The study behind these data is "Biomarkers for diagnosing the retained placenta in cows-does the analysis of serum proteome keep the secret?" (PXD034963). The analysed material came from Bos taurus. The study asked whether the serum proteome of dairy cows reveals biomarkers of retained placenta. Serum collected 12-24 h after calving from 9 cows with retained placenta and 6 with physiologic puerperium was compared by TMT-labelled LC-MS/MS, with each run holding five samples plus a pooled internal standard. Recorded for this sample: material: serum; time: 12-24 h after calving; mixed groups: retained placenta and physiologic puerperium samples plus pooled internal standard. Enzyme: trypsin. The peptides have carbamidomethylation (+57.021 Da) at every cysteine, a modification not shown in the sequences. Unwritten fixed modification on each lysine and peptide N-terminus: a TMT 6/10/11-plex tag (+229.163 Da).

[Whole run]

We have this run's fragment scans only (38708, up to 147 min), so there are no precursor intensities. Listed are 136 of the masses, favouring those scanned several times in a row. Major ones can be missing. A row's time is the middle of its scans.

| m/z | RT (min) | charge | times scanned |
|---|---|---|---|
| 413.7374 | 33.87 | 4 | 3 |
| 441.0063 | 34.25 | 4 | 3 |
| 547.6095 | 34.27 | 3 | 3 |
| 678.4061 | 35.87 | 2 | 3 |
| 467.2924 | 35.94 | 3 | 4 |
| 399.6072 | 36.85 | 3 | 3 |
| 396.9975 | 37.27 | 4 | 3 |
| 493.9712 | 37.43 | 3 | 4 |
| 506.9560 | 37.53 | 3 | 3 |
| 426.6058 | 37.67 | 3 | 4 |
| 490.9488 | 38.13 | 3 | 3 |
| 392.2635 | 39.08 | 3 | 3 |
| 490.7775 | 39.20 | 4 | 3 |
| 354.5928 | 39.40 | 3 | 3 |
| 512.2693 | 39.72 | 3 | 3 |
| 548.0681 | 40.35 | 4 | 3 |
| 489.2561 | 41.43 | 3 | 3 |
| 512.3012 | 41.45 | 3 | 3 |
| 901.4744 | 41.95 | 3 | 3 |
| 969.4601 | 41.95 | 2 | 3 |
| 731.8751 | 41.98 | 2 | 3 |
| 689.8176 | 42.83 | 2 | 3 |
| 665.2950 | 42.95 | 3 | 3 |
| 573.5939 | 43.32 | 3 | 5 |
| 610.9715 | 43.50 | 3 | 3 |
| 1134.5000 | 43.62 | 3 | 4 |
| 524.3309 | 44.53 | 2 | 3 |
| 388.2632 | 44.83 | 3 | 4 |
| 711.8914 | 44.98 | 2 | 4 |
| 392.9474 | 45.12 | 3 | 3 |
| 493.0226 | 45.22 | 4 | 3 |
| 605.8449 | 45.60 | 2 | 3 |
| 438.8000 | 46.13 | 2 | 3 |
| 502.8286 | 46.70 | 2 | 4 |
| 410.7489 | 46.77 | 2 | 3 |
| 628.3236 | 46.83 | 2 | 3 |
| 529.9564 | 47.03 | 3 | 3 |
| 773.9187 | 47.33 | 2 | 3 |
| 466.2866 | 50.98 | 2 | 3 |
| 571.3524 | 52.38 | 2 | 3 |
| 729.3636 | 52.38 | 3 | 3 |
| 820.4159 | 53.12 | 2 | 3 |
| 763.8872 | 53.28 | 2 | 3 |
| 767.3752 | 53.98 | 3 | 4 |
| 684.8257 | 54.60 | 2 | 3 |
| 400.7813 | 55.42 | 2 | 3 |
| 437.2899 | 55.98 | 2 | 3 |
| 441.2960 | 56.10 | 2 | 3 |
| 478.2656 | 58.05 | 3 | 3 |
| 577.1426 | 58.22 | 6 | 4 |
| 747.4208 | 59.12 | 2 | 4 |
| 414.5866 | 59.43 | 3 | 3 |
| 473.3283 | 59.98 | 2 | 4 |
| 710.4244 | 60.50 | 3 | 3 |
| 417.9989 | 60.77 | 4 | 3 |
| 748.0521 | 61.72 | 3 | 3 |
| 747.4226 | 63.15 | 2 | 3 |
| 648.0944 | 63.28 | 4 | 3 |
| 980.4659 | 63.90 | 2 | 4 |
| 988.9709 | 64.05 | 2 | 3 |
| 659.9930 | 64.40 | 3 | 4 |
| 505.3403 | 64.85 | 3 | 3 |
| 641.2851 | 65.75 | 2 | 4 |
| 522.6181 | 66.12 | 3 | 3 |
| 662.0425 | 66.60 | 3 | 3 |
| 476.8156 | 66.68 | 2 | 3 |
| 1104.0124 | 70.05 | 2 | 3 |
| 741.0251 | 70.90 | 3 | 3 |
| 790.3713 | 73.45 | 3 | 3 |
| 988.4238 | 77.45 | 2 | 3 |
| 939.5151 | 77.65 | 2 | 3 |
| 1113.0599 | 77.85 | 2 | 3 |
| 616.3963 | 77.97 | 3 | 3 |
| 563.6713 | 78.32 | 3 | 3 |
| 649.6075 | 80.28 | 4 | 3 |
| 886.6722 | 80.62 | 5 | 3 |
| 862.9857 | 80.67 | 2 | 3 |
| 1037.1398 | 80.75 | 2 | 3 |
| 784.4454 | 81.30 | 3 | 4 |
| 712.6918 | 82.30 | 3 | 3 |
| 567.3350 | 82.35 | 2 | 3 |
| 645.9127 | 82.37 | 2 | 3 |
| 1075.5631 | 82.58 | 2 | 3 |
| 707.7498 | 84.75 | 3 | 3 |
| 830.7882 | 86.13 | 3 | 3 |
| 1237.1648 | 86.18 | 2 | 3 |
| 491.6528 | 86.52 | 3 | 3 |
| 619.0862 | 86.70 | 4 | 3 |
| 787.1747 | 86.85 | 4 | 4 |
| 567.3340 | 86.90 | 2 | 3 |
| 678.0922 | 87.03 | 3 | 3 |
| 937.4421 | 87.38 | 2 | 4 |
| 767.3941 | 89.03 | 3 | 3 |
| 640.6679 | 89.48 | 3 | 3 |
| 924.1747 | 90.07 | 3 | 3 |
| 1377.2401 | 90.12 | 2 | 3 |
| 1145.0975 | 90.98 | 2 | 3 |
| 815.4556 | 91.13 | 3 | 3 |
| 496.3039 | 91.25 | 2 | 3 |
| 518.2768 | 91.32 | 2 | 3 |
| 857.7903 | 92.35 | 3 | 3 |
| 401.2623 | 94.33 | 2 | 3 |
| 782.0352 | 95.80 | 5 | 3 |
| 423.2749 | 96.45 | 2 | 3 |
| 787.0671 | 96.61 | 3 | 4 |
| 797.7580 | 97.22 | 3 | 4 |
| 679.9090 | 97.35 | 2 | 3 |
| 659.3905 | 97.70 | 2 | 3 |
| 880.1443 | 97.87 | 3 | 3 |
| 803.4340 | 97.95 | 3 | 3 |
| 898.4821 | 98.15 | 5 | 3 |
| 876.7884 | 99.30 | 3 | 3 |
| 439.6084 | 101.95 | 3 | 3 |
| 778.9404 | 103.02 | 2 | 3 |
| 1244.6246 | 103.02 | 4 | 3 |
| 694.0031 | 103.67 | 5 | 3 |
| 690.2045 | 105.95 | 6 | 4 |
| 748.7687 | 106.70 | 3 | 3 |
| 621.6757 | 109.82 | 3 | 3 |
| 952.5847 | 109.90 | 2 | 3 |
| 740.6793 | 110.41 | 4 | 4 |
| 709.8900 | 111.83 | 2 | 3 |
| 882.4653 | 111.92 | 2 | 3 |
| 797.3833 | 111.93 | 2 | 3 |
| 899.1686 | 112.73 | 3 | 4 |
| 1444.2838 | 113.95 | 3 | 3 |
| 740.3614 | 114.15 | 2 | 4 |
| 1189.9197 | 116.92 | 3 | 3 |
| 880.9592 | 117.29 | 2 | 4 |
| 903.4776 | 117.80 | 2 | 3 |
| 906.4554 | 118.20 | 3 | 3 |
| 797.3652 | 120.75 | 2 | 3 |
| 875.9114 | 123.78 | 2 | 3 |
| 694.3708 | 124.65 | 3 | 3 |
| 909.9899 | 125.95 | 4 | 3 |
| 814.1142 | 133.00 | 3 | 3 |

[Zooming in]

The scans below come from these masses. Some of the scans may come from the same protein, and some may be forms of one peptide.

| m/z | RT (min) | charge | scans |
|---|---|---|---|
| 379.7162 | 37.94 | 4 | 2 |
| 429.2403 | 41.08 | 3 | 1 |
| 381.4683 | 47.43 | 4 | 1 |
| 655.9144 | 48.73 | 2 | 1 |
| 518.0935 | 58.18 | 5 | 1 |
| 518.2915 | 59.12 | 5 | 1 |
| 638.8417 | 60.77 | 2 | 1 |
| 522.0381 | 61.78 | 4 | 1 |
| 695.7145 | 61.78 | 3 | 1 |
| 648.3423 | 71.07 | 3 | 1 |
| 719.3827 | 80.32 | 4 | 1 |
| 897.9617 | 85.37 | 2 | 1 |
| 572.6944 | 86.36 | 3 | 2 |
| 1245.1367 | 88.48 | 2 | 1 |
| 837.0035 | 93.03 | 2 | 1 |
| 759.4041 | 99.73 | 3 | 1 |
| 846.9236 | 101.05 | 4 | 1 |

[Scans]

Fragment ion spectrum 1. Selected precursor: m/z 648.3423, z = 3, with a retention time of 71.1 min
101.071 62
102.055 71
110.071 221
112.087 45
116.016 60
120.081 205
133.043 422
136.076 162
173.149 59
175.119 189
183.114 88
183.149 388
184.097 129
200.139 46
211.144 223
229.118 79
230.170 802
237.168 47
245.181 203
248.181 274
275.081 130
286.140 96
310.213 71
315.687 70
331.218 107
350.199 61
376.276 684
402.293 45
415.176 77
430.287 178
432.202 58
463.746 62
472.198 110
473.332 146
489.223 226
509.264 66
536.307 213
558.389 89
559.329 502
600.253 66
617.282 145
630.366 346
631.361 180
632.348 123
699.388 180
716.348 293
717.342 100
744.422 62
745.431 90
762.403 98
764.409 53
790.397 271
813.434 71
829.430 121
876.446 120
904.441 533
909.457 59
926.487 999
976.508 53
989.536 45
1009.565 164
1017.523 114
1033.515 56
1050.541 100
Shortlist:
- TVEACNLPIVQGPCR | 0.99
Source protein: Protein AMBP (AMBP, P00978)
Ion assignments:
926.487 → y_8
230.170 → whole tag
904.441 → b_6
559.329 → b_3
133.043 → imm(C(cam))
183.149 → internal LP-CO
630.366 → b_4
716.348 → y_6
790.397 → b_5
489.223 → y_4
211.144 → internal LP
175.119 → y_1
430.287 → b_2
617.282 → y_5
275.081 → internal CN
829.430 → y_7
876.446 → a_6
1017.523 → b_7
472.198 → y_4-NH3
331.218 → b_1
762.403 → a_5
229.118 → internal VE
415.176 → y_3-NH3
310.213 → internal PIV
102.055 → imm(E)
600.253 → y_5-NH3
101.071 → imm(Q)
463.746 → y_8 2+
909.457 → y_8-NH3
432.202 → y_3
112.087 → imm(R-NH3)
402.293 → a_2

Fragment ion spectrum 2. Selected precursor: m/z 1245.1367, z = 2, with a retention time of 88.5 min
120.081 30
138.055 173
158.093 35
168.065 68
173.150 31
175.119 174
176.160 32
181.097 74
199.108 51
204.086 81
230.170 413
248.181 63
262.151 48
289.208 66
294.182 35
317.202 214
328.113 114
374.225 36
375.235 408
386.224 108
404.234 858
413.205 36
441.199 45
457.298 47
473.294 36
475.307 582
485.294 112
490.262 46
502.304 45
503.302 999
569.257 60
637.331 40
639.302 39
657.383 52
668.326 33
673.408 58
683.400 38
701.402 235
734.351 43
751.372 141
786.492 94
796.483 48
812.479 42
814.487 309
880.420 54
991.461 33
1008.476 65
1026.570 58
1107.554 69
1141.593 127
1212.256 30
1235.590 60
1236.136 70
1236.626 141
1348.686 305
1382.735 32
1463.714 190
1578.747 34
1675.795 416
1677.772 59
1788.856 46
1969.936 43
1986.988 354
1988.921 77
Shortlist:
- SSVPTLPDDIQVQENFDLSR | 0.99
Source protein: Protein AMBP (AMBP, P00978)
Ion assignments:
503.302 → b_3
404.234 → b_2
475.307 → a_3
1675.795 → y_14
230.170 → whole tag
375.235 → y_3
1986.988 → y_17
814.487 → b_6
1348.686 → y_11
701.402 → b_5
317.202 → b_1
1463.714 → y_12
175.119 → y_1
751.372 → y_6
1236.626 → precursor-NH3 2+
1141.593 → b_9
328.113 → internal PDD
485.294 → b_3-H2O
386.224 → b_2-H2O
786.492 → a_6
181.097 → internal PT-H2O
1236.136 → precursor-H2O 2+
1107.554 → y_9
289.208 → a_1
1008.476 → y_8
1235.590 → y_10
569.257 → internal PDDIQ
673.408 → a_5
1026.570 → b_8
880.420 → y_7
199.108 → internal PT
262.151 → y_2
796.483 → b_6-H2O
490.262 → y_4
441.199 → internal LPDD
734.351 → y_6-NH3
1969.936 → y_17-NH3
637.331 → y_5
639.302 → internal PTLPDD
683.400 → b_5-H2O
158.093 → y_1-NH3
1578.747 → y_13
668.326 → internal PDDIQV
1382.735 → b_11
120.081 → imm(F)

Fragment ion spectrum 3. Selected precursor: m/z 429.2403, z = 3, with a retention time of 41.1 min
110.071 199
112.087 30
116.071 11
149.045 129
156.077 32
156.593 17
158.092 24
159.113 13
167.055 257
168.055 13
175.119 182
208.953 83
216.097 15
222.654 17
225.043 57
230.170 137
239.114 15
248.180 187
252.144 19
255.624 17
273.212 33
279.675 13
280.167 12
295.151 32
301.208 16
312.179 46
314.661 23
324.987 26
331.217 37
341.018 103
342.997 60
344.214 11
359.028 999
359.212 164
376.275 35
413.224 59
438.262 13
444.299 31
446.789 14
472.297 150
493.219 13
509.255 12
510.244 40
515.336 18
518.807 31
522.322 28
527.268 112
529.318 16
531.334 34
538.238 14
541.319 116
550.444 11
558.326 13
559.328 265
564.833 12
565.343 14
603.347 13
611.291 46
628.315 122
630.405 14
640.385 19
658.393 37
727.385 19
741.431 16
Shortlist:
- EISVTNTHR | 0.99
Source protein: Protein AMBP (AMBP, P00978)
Ion assignments:
559.328 → b_3
110.071 → imm(H)
175.119 → y_1
359.212 → b_1
472.297 → b_2
230.170 → whole tag
628.315 → y_5
541.319 → b_3-H2O
527.268 → y_4
413.224 → y_3
611.291 → y_5-NH3
312.179 → y_2
510.244 → y_4-NH3
331.217 → a_1
658.393 → b_4
531.334 → a_3
295.151 → y_2-NH3
444.299 → a_2
112.087 → imm(R-NH3)
158.092 → y_1-NH3
314.661 → y_5 2+
727.385 → y_6
640.385 → b_4-H2O
255.624 → y_4-NH3 2+
156.593 → y_2 2+
741.431 → b_5-H2O
216.097 → internal TN
239.114 → internal TH
630.405 → a_4
509.255 → y_4-H2O

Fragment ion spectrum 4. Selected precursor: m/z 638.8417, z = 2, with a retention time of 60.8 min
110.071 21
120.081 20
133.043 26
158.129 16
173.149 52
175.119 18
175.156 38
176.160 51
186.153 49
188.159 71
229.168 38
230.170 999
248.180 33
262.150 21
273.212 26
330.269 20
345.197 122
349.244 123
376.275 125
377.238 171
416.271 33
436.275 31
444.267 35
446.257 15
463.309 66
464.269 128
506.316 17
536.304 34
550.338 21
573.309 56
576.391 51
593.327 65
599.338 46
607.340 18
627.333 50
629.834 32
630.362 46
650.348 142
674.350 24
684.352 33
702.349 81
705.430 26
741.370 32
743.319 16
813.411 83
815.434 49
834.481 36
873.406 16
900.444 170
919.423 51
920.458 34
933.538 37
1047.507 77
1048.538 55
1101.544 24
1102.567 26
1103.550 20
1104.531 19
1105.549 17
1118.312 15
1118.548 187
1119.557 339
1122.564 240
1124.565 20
Shortlist:
- FSYGGCK | 0.99
Source protein: Protein AMBP (AMBP, P00978)
Ion assignments:
230.170 → whole tag
377.238 → b_1
900.444 → y_6
650.348 → y_4
464.269 → b_2
376.275 → y_1
349.244 → a_1
813.411 → y_5
593.327 → y_3
627.333 → b_3
599.338 → a_3
536.304 → y_2
684.352 → b_4
741.370 → b_5
629.834 → precursor-H2O 2+
436.275 → a_2
133.043 → imm(C(cam))
120.081 → imm(F)
446.257 → b_2-H2O
Likely also present: DVEELSK, 2+, precursor 639.37. Ions: b_2 444.267, y_2 463.309, b_3 573.309, y_3 576.391, b_4 702.349, y_4 705.430, b_5 815.434, y_6 933.538

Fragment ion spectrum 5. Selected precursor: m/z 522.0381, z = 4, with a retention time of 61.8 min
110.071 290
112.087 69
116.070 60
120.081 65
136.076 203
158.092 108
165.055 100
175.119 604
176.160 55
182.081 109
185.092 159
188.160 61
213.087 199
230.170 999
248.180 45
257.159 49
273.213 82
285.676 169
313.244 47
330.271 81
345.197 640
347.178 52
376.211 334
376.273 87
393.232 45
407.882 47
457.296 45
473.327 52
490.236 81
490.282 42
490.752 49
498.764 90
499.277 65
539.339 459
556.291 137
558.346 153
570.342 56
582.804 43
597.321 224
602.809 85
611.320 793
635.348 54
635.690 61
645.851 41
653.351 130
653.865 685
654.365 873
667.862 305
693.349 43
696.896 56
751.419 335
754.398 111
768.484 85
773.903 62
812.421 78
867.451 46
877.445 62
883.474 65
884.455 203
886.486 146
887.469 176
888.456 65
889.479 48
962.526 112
Shortlist:
- DPNHFRPAGLPDKY | 0.99
Source protein: Serum amyloid A protein (SAA1, P35541) (or a close relative)
Ion assignments:
230.170 → whole tag
654.365 → y_3
611.320 → b_9 2+
345.197 → b_1
539.339 → y_2
751.419 → y_4
376.211 → y_4 2+
667.862 → b_10 2+
110.071 → imm(H)
136.076 → imm(Y)
213.087 → internal PD
185.092 → internal PD-CO
556.291 → b_3
182.081 → y_1
498.764 → b_6 2+
602.809 → b_9-NH3 2+
112.087 → imm(R-NH3)
120.081 → imm(F)
773.903 → b_12 2+
696.896 → y_10 2+
570.342 → internal PDK
347.178 → b_4 2+
407.882 → b_9 3+
693.349 → b_4
582.804 → b_8 2+

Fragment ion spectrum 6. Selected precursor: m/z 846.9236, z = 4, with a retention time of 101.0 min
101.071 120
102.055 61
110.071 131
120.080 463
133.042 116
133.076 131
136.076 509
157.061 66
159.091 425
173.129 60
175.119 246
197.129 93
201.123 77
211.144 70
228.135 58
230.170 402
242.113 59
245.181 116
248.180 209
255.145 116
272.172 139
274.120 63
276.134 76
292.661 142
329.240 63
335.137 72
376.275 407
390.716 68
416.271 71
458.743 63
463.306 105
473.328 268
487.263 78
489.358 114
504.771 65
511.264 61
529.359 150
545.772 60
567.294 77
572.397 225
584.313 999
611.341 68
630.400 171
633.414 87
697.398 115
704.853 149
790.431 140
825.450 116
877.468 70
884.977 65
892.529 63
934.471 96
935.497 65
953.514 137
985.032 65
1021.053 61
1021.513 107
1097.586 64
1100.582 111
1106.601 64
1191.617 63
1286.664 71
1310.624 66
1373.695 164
Shortlist:
- VSITCSGSSSNVGLGNYVSWFQQIPGSAPR | 0.99
Source protein: Ig-like domain-containing protein (G5E604)
Ion assignments:
584.313 → y_6
136.076 → imm(Y)
120.080 → imm(F)
159.091 → imm(W)
230.170 → whole tag
175.119 → y_1
630.400 → b_4
1373.695 → y_12
529.359 → b_3
292.661 → y_6 2+
790.431 → b_5
272.172 → y_2
953.514 → y_9
101.071 → imm(Q)
255.145 → y_2-NH3
825.450 → y_8
133.042 → imm(C(cam))
697.398 → y_7
1100.582 → y_10
1021.513 → b_8
934.471 → b_7
487.263 → y_5
201.123 → internal SI
567.294 → y_6-NH3
276.134 → internal FQ
335.137 → internal GNY
416.271 → b_2
1286.664 → y_11
877.468 → b_6
211.144 → internal IP
935.497 → y_9-H2O
274.120 → internal SW
329.240 → b_1
173.129 → internal SI-CO
242.113 → internal PGS
228.135 → internal GLG

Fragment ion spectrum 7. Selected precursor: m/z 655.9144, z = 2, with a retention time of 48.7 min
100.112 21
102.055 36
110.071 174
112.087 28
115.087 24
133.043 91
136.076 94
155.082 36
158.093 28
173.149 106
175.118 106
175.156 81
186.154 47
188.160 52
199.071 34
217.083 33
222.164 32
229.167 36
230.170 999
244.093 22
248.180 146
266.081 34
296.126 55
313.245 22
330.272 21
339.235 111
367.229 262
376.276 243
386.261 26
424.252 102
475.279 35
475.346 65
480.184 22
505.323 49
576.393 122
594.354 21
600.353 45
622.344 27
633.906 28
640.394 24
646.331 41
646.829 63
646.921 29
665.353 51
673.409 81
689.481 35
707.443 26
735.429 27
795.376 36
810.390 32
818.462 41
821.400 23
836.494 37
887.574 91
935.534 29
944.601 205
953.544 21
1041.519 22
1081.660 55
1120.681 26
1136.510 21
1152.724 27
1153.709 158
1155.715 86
Shortlist:
- HGPTITVK | 0.99
Source protein: Protein AMBP (AMBP, P00978)
Ion assignments:
230.170 → whole tag
367.229 → b_1
376.276 → y_1
944.601 → y_7
110.071 → imm(H)
576.393 → y_3
339.235 → a_1
424.252 → b_2
887.574 → y_6
475.346 → y_2
818.462 → b_6-H2O
836.494 → b_6
689.481 → y_4
935.534 → b_7
646.921 → precursor-H2O 2+
735.429 → b_5
622.344 → b_4
707.443 → a_5
594.354 → a_4

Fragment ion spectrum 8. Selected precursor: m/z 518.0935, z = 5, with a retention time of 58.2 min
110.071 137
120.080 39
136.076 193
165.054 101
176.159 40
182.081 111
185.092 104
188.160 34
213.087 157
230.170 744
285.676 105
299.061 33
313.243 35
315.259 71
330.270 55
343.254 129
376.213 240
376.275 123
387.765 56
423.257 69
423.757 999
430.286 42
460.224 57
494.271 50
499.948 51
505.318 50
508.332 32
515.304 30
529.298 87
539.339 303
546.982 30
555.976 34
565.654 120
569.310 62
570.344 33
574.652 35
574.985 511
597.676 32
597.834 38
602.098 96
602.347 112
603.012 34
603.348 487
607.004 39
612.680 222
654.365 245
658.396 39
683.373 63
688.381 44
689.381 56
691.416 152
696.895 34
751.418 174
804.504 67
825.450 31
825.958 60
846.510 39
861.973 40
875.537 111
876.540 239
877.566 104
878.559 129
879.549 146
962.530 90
Against scan 5, this peptide measures about 501.31 Da heavier. Recurring here: that scan's y_1, y_2, y_3, y_4, y_4 2+ and y_10 2+. Shifted by that mass, divided by the ion's charge: that scan's b_1 to 846.510 (b_4 here), b_4 2+ to 597.834 (b_7 2+ here), b_9 2+ to 861.973 (b_12 2+ here), b_9 3+ to 574.985 (b_12 3+ here).
Shortlist:
- SGKDPNHFRPAGLPDKY | 0.99
Source protein: Serum amyloid A protein (SAA1, P35541) (or a close relative)
Ion assignments:
423.757 → b_4 2+
230.170 → whole tag
574.985 → b_12 3+
539.339 → y_2
654.365 → y_3
376.213 → y_4 2+
612.680 → b_13 3+
136.076 → imm(Y)
751.418 → y_4
213.087 → internal DP
110.071 → imm(H)
182.081 → y_1
185.092 → internal DP-CO
683.373 → b_15 3+
499.948 → b_9 3+
688.381 → y_10-NH3 2+
861.973 → b_12 2+
120.080 → imm(F)
846.510 → b_4
597.834 → b_7 2+
555.976 → b_11 3+
696.895 → y_10 2+
570.344 → internal KDP

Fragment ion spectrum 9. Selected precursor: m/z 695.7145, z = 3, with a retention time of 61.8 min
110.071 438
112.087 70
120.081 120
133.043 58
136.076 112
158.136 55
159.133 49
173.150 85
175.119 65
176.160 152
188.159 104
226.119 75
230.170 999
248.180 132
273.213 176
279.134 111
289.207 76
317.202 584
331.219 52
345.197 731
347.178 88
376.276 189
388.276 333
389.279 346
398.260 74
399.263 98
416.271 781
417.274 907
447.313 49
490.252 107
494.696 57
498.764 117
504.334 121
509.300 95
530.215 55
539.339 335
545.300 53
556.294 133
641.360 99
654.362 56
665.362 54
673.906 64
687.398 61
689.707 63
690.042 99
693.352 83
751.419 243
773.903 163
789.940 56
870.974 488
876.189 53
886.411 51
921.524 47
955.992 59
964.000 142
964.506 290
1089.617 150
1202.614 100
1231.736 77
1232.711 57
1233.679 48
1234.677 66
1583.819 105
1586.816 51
The same neutral mass as scan 5, at another charge and at about the same time. Shared peaks include that scan's b_3, b_4, b_4 2+, b_6 2+, b_12 2+, y_2, y_3 and y_4.
Shortlist:
- DPNHFRPAGLPDKY | 0.99
Source protein: Serum amyloid A protein (SAA1, P35541) (or a close relative)
Ion assignments:
230.170 → whole tag
345.197 → b_1
317.202 → a_1
870.974 → y_13 2+
110.071 → imm(H)
539.339 → y_2
751.419 → y_4
773.903 → b_12 2+
1089.617 → y_8
556.294 → b_3
120.081 → imm(F)
498.764 → b_6 2+
136.076 → imm(Y)
490.252 → b_6-NH3 2+
690.042 → precursor-NH3 3+
347.178 → b_4 2+
693.352 → b_4
226.119 → internal PAG
112.087 → imm(R-NH3)
689.707 → precursor-H2O 3+
654.362 → y_3
921.524 → y_6

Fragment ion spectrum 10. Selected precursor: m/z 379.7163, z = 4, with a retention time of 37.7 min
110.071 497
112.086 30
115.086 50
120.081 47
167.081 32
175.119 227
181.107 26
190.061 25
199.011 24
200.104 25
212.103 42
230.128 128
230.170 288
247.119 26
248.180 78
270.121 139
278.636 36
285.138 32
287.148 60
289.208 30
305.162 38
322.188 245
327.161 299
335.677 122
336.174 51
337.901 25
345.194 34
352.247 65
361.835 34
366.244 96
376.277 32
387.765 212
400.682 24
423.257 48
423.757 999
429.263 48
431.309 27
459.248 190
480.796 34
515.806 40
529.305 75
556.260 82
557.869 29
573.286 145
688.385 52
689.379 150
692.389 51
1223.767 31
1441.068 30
Shortlist:
- SGKDPNHFR | 0.99
Source protein: Serum amyloid A protein (SAA1, P35541) (or a close relative)
Ion assignments:
423.757 → b_4 2+
110.071 → imm(H)
327.161 → y_5-NH3 2+
230.170 → whole tag
322.188 → y_2
175.119 → y_1
459.248 → y_3
573.286 → y_4
230.128 → y_3 2+
335.677 → y_5 2+
366.244 → b_3 2+
556.260 → y_4-NH3
529.305 → b_6 2+
287.148 → y_4 2+
120.081 → imm(F)
212.103 → internal PN
305.162 → y_2-NH3
278.636 → y_4-NH3 2+
112.086 → imm(R-NH3)
289.208 → a_1

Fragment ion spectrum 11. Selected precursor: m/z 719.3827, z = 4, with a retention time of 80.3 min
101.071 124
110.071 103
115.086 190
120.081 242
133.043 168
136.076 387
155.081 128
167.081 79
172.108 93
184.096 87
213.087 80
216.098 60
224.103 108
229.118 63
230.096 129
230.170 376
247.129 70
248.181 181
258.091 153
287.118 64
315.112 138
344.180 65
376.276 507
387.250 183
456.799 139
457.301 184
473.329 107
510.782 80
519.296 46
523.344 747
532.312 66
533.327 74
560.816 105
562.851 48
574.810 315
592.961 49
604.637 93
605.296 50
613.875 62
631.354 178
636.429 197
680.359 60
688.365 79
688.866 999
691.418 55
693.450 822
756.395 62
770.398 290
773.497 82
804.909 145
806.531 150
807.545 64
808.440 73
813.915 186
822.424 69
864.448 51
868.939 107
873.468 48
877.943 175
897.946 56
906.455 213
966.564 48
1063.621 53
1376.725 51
Shortlist:
- KADSCQLDYSQGPCLGLFK | 0.99
Source protein: Protein AMBP (AMBP, P00978)
Ion assignments:
688.866 → b_8 2+
693.450 → y_4
523.344 → y_2
376.276 → y_1
136.076 → imm(Y)
230.170 → whole tag
574.810 → b_6 2+
770.398 → b_9 2+
120.081 → imm(F)
906.455 → b_12 2+
636.429 → y_3
813.915 → b_10 2+
387.250 → b_3 2+
631.354 → b_7 2+
877.943 → b_11 2+
133.043 → imm(C(cam))
258.091 → internal PC
806.531 → y_5
804.909 → b_10-H2O 2+
315.112 → internal GPC
230.096 → internal PC-CO
155.081 → internal GP
101.071 → imm(Q)
868.939 → b_11-H2O 2+
773.497 → b_3
510.782 → b_5 2+
532.312 → y_7 2+
229.118 → internal LD
680.359 → b_8-NH3 2+
216.098 → internal SQ
897.946 → b_12-NH3 2+
1063.621 → y_7
1376.725 → b_8
966.564 → y_6

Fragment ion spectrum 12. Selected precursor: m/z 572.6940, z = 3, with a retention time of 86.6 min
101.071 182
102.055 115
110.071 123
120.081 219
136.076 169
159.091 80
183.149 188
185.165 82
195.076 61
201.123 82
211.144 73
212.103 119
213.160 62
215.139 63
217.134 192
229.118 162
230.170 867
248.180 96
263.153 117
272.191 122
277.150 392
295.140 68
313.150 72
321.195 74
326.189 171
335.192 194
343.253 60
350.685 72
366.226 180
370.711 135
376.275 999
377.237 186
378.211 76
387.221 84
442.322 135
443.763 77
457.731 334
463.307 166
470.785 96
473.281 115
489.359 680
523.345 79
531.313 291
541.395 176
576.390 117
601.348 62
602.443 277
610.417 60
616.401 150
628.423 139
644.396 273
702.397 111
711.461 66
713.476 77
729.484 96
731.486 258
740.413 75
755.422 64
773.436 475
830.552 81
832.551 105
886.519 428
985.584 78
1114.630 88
Shortlist:
- KLEIEIEARR with an M+1 precursor | 0.20
- IVMRRDQVLK | 0.05
More than one peptide fits the precursor and some of the fragments.
Source protein: Abnormal spindle-like microcephaly-associated protein homolog (ASPM, F1MM80), if the peptide is right
Ion assignments under the best match:
773.436 → y_6
886.519 → y_7
644.396 → y_5
102.055 → imm(E)
387.221 → y_6 2+
443.763 → y_7 2+
378.211 → y_6-H2O 2+
755.422 → y_6-H2O

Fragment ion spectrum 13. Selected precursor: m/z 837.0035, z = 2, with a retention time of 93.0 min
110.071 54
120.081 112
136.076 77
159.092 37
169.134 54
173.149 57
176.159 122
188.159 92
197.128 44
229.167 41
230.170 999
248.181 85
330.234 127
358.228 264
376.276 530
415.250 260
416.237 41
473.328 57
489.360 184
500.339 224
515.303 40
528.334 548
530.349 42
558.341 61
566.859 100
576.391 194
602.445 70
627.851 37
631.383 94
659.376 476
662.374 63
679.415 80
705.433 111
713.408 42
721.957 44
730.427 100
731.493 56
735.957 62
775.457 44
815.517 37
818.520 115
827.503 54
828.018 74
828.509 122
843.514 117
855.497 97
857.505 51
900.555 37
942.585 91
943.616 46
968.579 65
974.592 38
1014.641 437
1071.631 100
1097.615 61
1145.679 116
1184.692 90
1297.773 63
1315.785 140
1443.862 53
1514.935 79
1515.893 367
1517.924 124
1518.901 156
Shortlist: unknown

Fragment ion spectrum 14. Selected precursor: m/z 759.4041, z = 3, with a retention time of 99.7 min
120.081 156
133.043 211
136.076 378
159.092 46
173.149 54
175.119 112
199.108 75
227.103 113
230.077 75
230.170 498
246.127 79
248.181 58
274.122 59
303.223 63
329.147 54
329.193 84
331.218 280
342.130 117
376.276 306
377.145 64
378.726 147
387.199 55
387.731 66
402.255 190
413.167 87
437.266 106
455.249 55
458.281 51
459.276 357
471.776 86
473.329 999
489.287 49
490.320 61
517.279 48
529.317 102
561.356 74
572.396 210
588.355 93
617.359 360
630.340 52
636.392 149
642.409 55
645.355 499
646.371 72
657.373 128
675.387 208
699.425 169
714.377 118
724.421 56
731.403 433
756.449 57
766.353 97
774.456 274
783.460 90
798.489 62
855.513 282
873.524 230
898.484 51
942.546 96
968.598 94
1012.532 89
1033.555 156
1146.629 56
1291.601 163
Shortlist:
- EVALGVGIP[Oxidation]EDAIFTMPDR with an M+1 precursor | 0.35
- EVALGVGIPEDAIFTM[Oxidation]PDR with an M+1 precursor | 0.30
These differ only in where the modification sits.
Source protein: Protein AMBP (AMBP, P00978), if the peptide is right
Ion assignments under the best match:
230.170 → whole tag
855.513 → b_7
331.218 → a_1
699.425 → b_5
120.081 → imm(F)
175.119 → y_1
529.317 → b_3
766.353 → y_6
968.598 → b_8
798.489 → b_6
387.199 → y_3
458.281 → b_2

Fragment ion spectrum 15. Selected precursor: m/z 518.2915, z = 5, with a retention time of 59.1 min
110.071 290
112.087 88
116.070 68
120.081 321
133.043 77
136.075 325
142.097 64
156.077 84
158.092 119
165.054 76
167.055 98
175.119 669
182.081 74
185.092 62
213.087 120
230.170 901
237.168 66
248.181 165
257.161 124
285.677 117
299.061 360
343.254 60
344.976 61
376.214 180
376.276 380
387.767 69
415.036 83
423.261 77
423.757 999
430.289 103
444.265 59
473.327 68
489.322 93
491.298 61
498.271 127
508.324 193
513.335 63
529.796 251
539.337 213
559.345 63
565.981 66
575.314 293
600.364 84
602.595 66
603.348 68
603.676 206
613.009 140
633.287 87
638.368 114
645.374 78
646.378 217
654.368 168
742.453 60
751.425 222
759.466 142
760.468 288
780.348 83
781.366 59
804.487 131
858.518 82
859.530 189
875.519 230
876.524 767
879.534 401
Compared with scan 8, this peptide measures about 0.99 Da heavier. Shared peaks include that scan's b_4 2+, y_1, y_2, y_3, y_4 and y_4 2+. Moved by the same mass, divided by the ion's charge: scan 8's b_12 3+ to 575.314, b_13 3+ to 613.009.
Shortlist:
- SGKDPN[Deamidated]HFRPAGLPDKY | 0.70
Source protein: Serum amyloid A protein (SAA1, P35541) (or a close relative), if the peptide is right
Ion assignments:
423.757 → b_4 2+
230.170 → whole tag
136.075 → imm(Y)
120.081 → imm(F)
575.314 → b_12 3+
110.071 → imm(H)
529.796 → b_6 2+
751.425 → y_4
539.337 → y_2
376.214 → y_4 2+
654.368 → y_3
613.009 → b_13 3+
112.087 → imm(R-NH3)
182.081 → y_1

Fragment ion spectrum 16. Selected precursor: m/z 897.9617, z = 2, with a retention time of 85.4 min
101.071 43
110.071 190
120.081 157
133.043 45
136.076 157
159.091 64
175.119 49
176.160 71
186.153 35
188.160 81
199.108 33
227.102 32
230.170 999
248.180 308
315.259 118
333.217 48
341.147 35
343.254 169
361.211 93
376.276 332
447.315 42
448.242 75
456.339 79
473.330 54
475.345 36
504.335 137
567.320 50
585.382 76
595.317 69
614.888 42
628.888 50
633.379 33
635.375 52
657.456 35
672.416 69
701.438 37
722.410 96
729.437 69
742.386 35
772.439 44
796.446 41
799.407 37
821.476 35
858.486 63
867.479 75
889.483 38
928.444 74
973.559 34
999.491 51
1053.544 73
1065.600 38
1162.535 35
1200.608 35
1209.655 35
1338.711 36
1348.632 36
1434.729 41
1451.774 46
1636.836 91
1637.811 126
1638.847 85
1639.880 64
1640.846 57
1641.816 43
Shortlist:
- MSFFGEAYEGAK | 0.99
Source protein: Serum amyloid A protein (SAA1, P35541)
Ion assignments:
230.170 → whole tag
376.276 → y_1
136.076 → imm(Y)
120.081 → imm(F)
504.335 → y_3
361.211 → b_1
448.242 → b_2
867.479 → y_6
928.444 → b_6
1053.544 → y_8
595.317 → b_3
999.491 → b_7
567.320 → a_3
333.217 → a_1
447.315 → y_2
796.446 → y_5
1434.729 → y_11
799.407 → b_5
1348.632 → b_10
1200.608 → y_9
742.386 → b_4
1162.535 → b_8
633.379 → y_4

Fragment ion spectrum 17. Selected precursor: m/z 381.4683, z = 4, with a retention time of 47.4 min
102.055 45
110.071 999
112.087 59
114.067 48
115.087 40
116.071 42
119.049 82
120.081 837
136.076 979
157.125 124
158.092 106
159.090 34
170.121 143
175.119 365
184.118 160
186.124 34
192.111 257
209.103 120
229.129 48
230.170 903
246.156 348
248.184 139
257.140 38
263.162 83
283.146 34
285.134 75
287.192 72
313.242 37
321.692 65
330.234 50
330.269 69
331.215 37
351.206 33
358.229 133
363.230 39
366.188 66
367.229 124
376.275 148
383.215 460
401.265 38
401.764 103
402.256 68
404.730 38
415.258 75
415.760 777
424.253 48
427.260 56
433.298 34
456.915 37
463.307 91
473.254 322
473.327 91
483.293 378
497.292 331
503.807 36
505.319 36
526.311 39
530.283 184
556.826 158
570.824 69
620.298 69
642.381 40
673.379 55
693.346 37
Shortlist:
- GADKYFHAR | 0.99
Source protein: Serum amyloid A protein (SAA1, P35541) (or a close relative)
Ion assignments:
110.071 → imm(H)
136.076 → imm(Y)
230.170 → whole tag
120.081 → imm(F)
415.760 → b_4 2+
383.215 → y_3
175.119 → y_1
246.156 → y_2
497.292 → b_5 2+
473.254 → b_3
192.111 → y_3 2+
530.283 → y_4
358.229 → b_2
209.103 → internal HA
158.092 → y_1-NH3
285.134 → internal FH
287.192 → b_1
570.824 → b_6 2+
366.188 → y_3-NH3
112.087 → imm(R-NH3)
330.234 → a_2
229.129 → y_2-NH3
257.140 → internal FH-CO
693.346 → y_5

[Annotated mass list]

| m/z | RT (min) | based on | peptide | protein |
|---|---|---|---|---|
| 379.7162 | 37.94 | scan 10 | SGKDPNHFR | SAA1 (or a close relative) |
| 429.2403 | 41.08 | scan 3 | EISVTNTHR | AMBP |
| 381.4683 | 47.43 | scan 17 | GADKYFHAR | SAA1 (or a close relative) |
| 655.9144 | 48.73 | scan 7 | HGPTITVK | AMBP |
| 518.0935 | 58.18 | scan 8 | SGKDPNHFRPAGLPDKY | SAA1 (or a close relative) |
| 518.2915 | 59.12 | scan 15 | SGKDPN[Deamidated]HFRPAGLPDKY (uncertain) | SAA1 (or a close relative), if the peptide is right |
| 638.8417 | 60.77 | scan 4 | FSYGGCK | AMBP |
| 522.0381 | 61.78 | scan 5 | DPNHFRPAGLPDKY | SAA1 (or a close relative) |
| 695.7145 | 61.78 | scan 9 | DPNHFRPAGLPDKY | SAA1 (or a close relative) |
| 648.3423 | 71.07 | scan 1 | TVEACNLPIVQGPCR | AMBP |
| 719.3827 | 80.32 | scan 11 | KADSCQLDYSQGPCLGLFK | AMBP |
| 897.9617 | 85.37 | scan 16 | MSFFGEAYEGAK | SAA1 |
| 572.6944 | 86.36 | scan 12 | KLEIEIEARR with an M+1 precursor (only a guess) | ASPM, if the peptide is right |
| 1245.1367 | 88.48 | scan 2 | SSVPTLPDDIQVQENFDLSR | AMBP |
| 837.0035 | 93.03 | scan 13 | not assigned | - |
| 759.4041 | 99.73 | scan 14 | EVALGVGIP[Oxidation]EDAIFTMPDR with an M+1 precursor (only a guess) | AMBP, if the peptide is right |
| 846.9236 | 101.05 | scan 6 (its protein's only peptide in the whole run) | VSITCSGSSSNVGLGNYVSWFQQIPGSAPR | Ig-like domain-containing protein (G5E604) (rests on one peptide) |

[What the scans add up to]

- Scans 1, 2, 3, 4, 7 and 11: 6 peptides of Protein AMBP (AMBP, P00978). These scans cover residues 20-39, 78-86, 142-149, 227-245, 283-297 and 315-321 of its 352 residues. Scan 14 may belong here too.
- Scans 5, 8, 9, 10, 16 and 17: 5 peptides of Serum amyloid A protein (SAA1, P35541). These scans cover residues 21-32, 48-56 and 114-130 of its 130 residues. 4 of the peptides could also come from a close relative. Scan 15 may belong here too.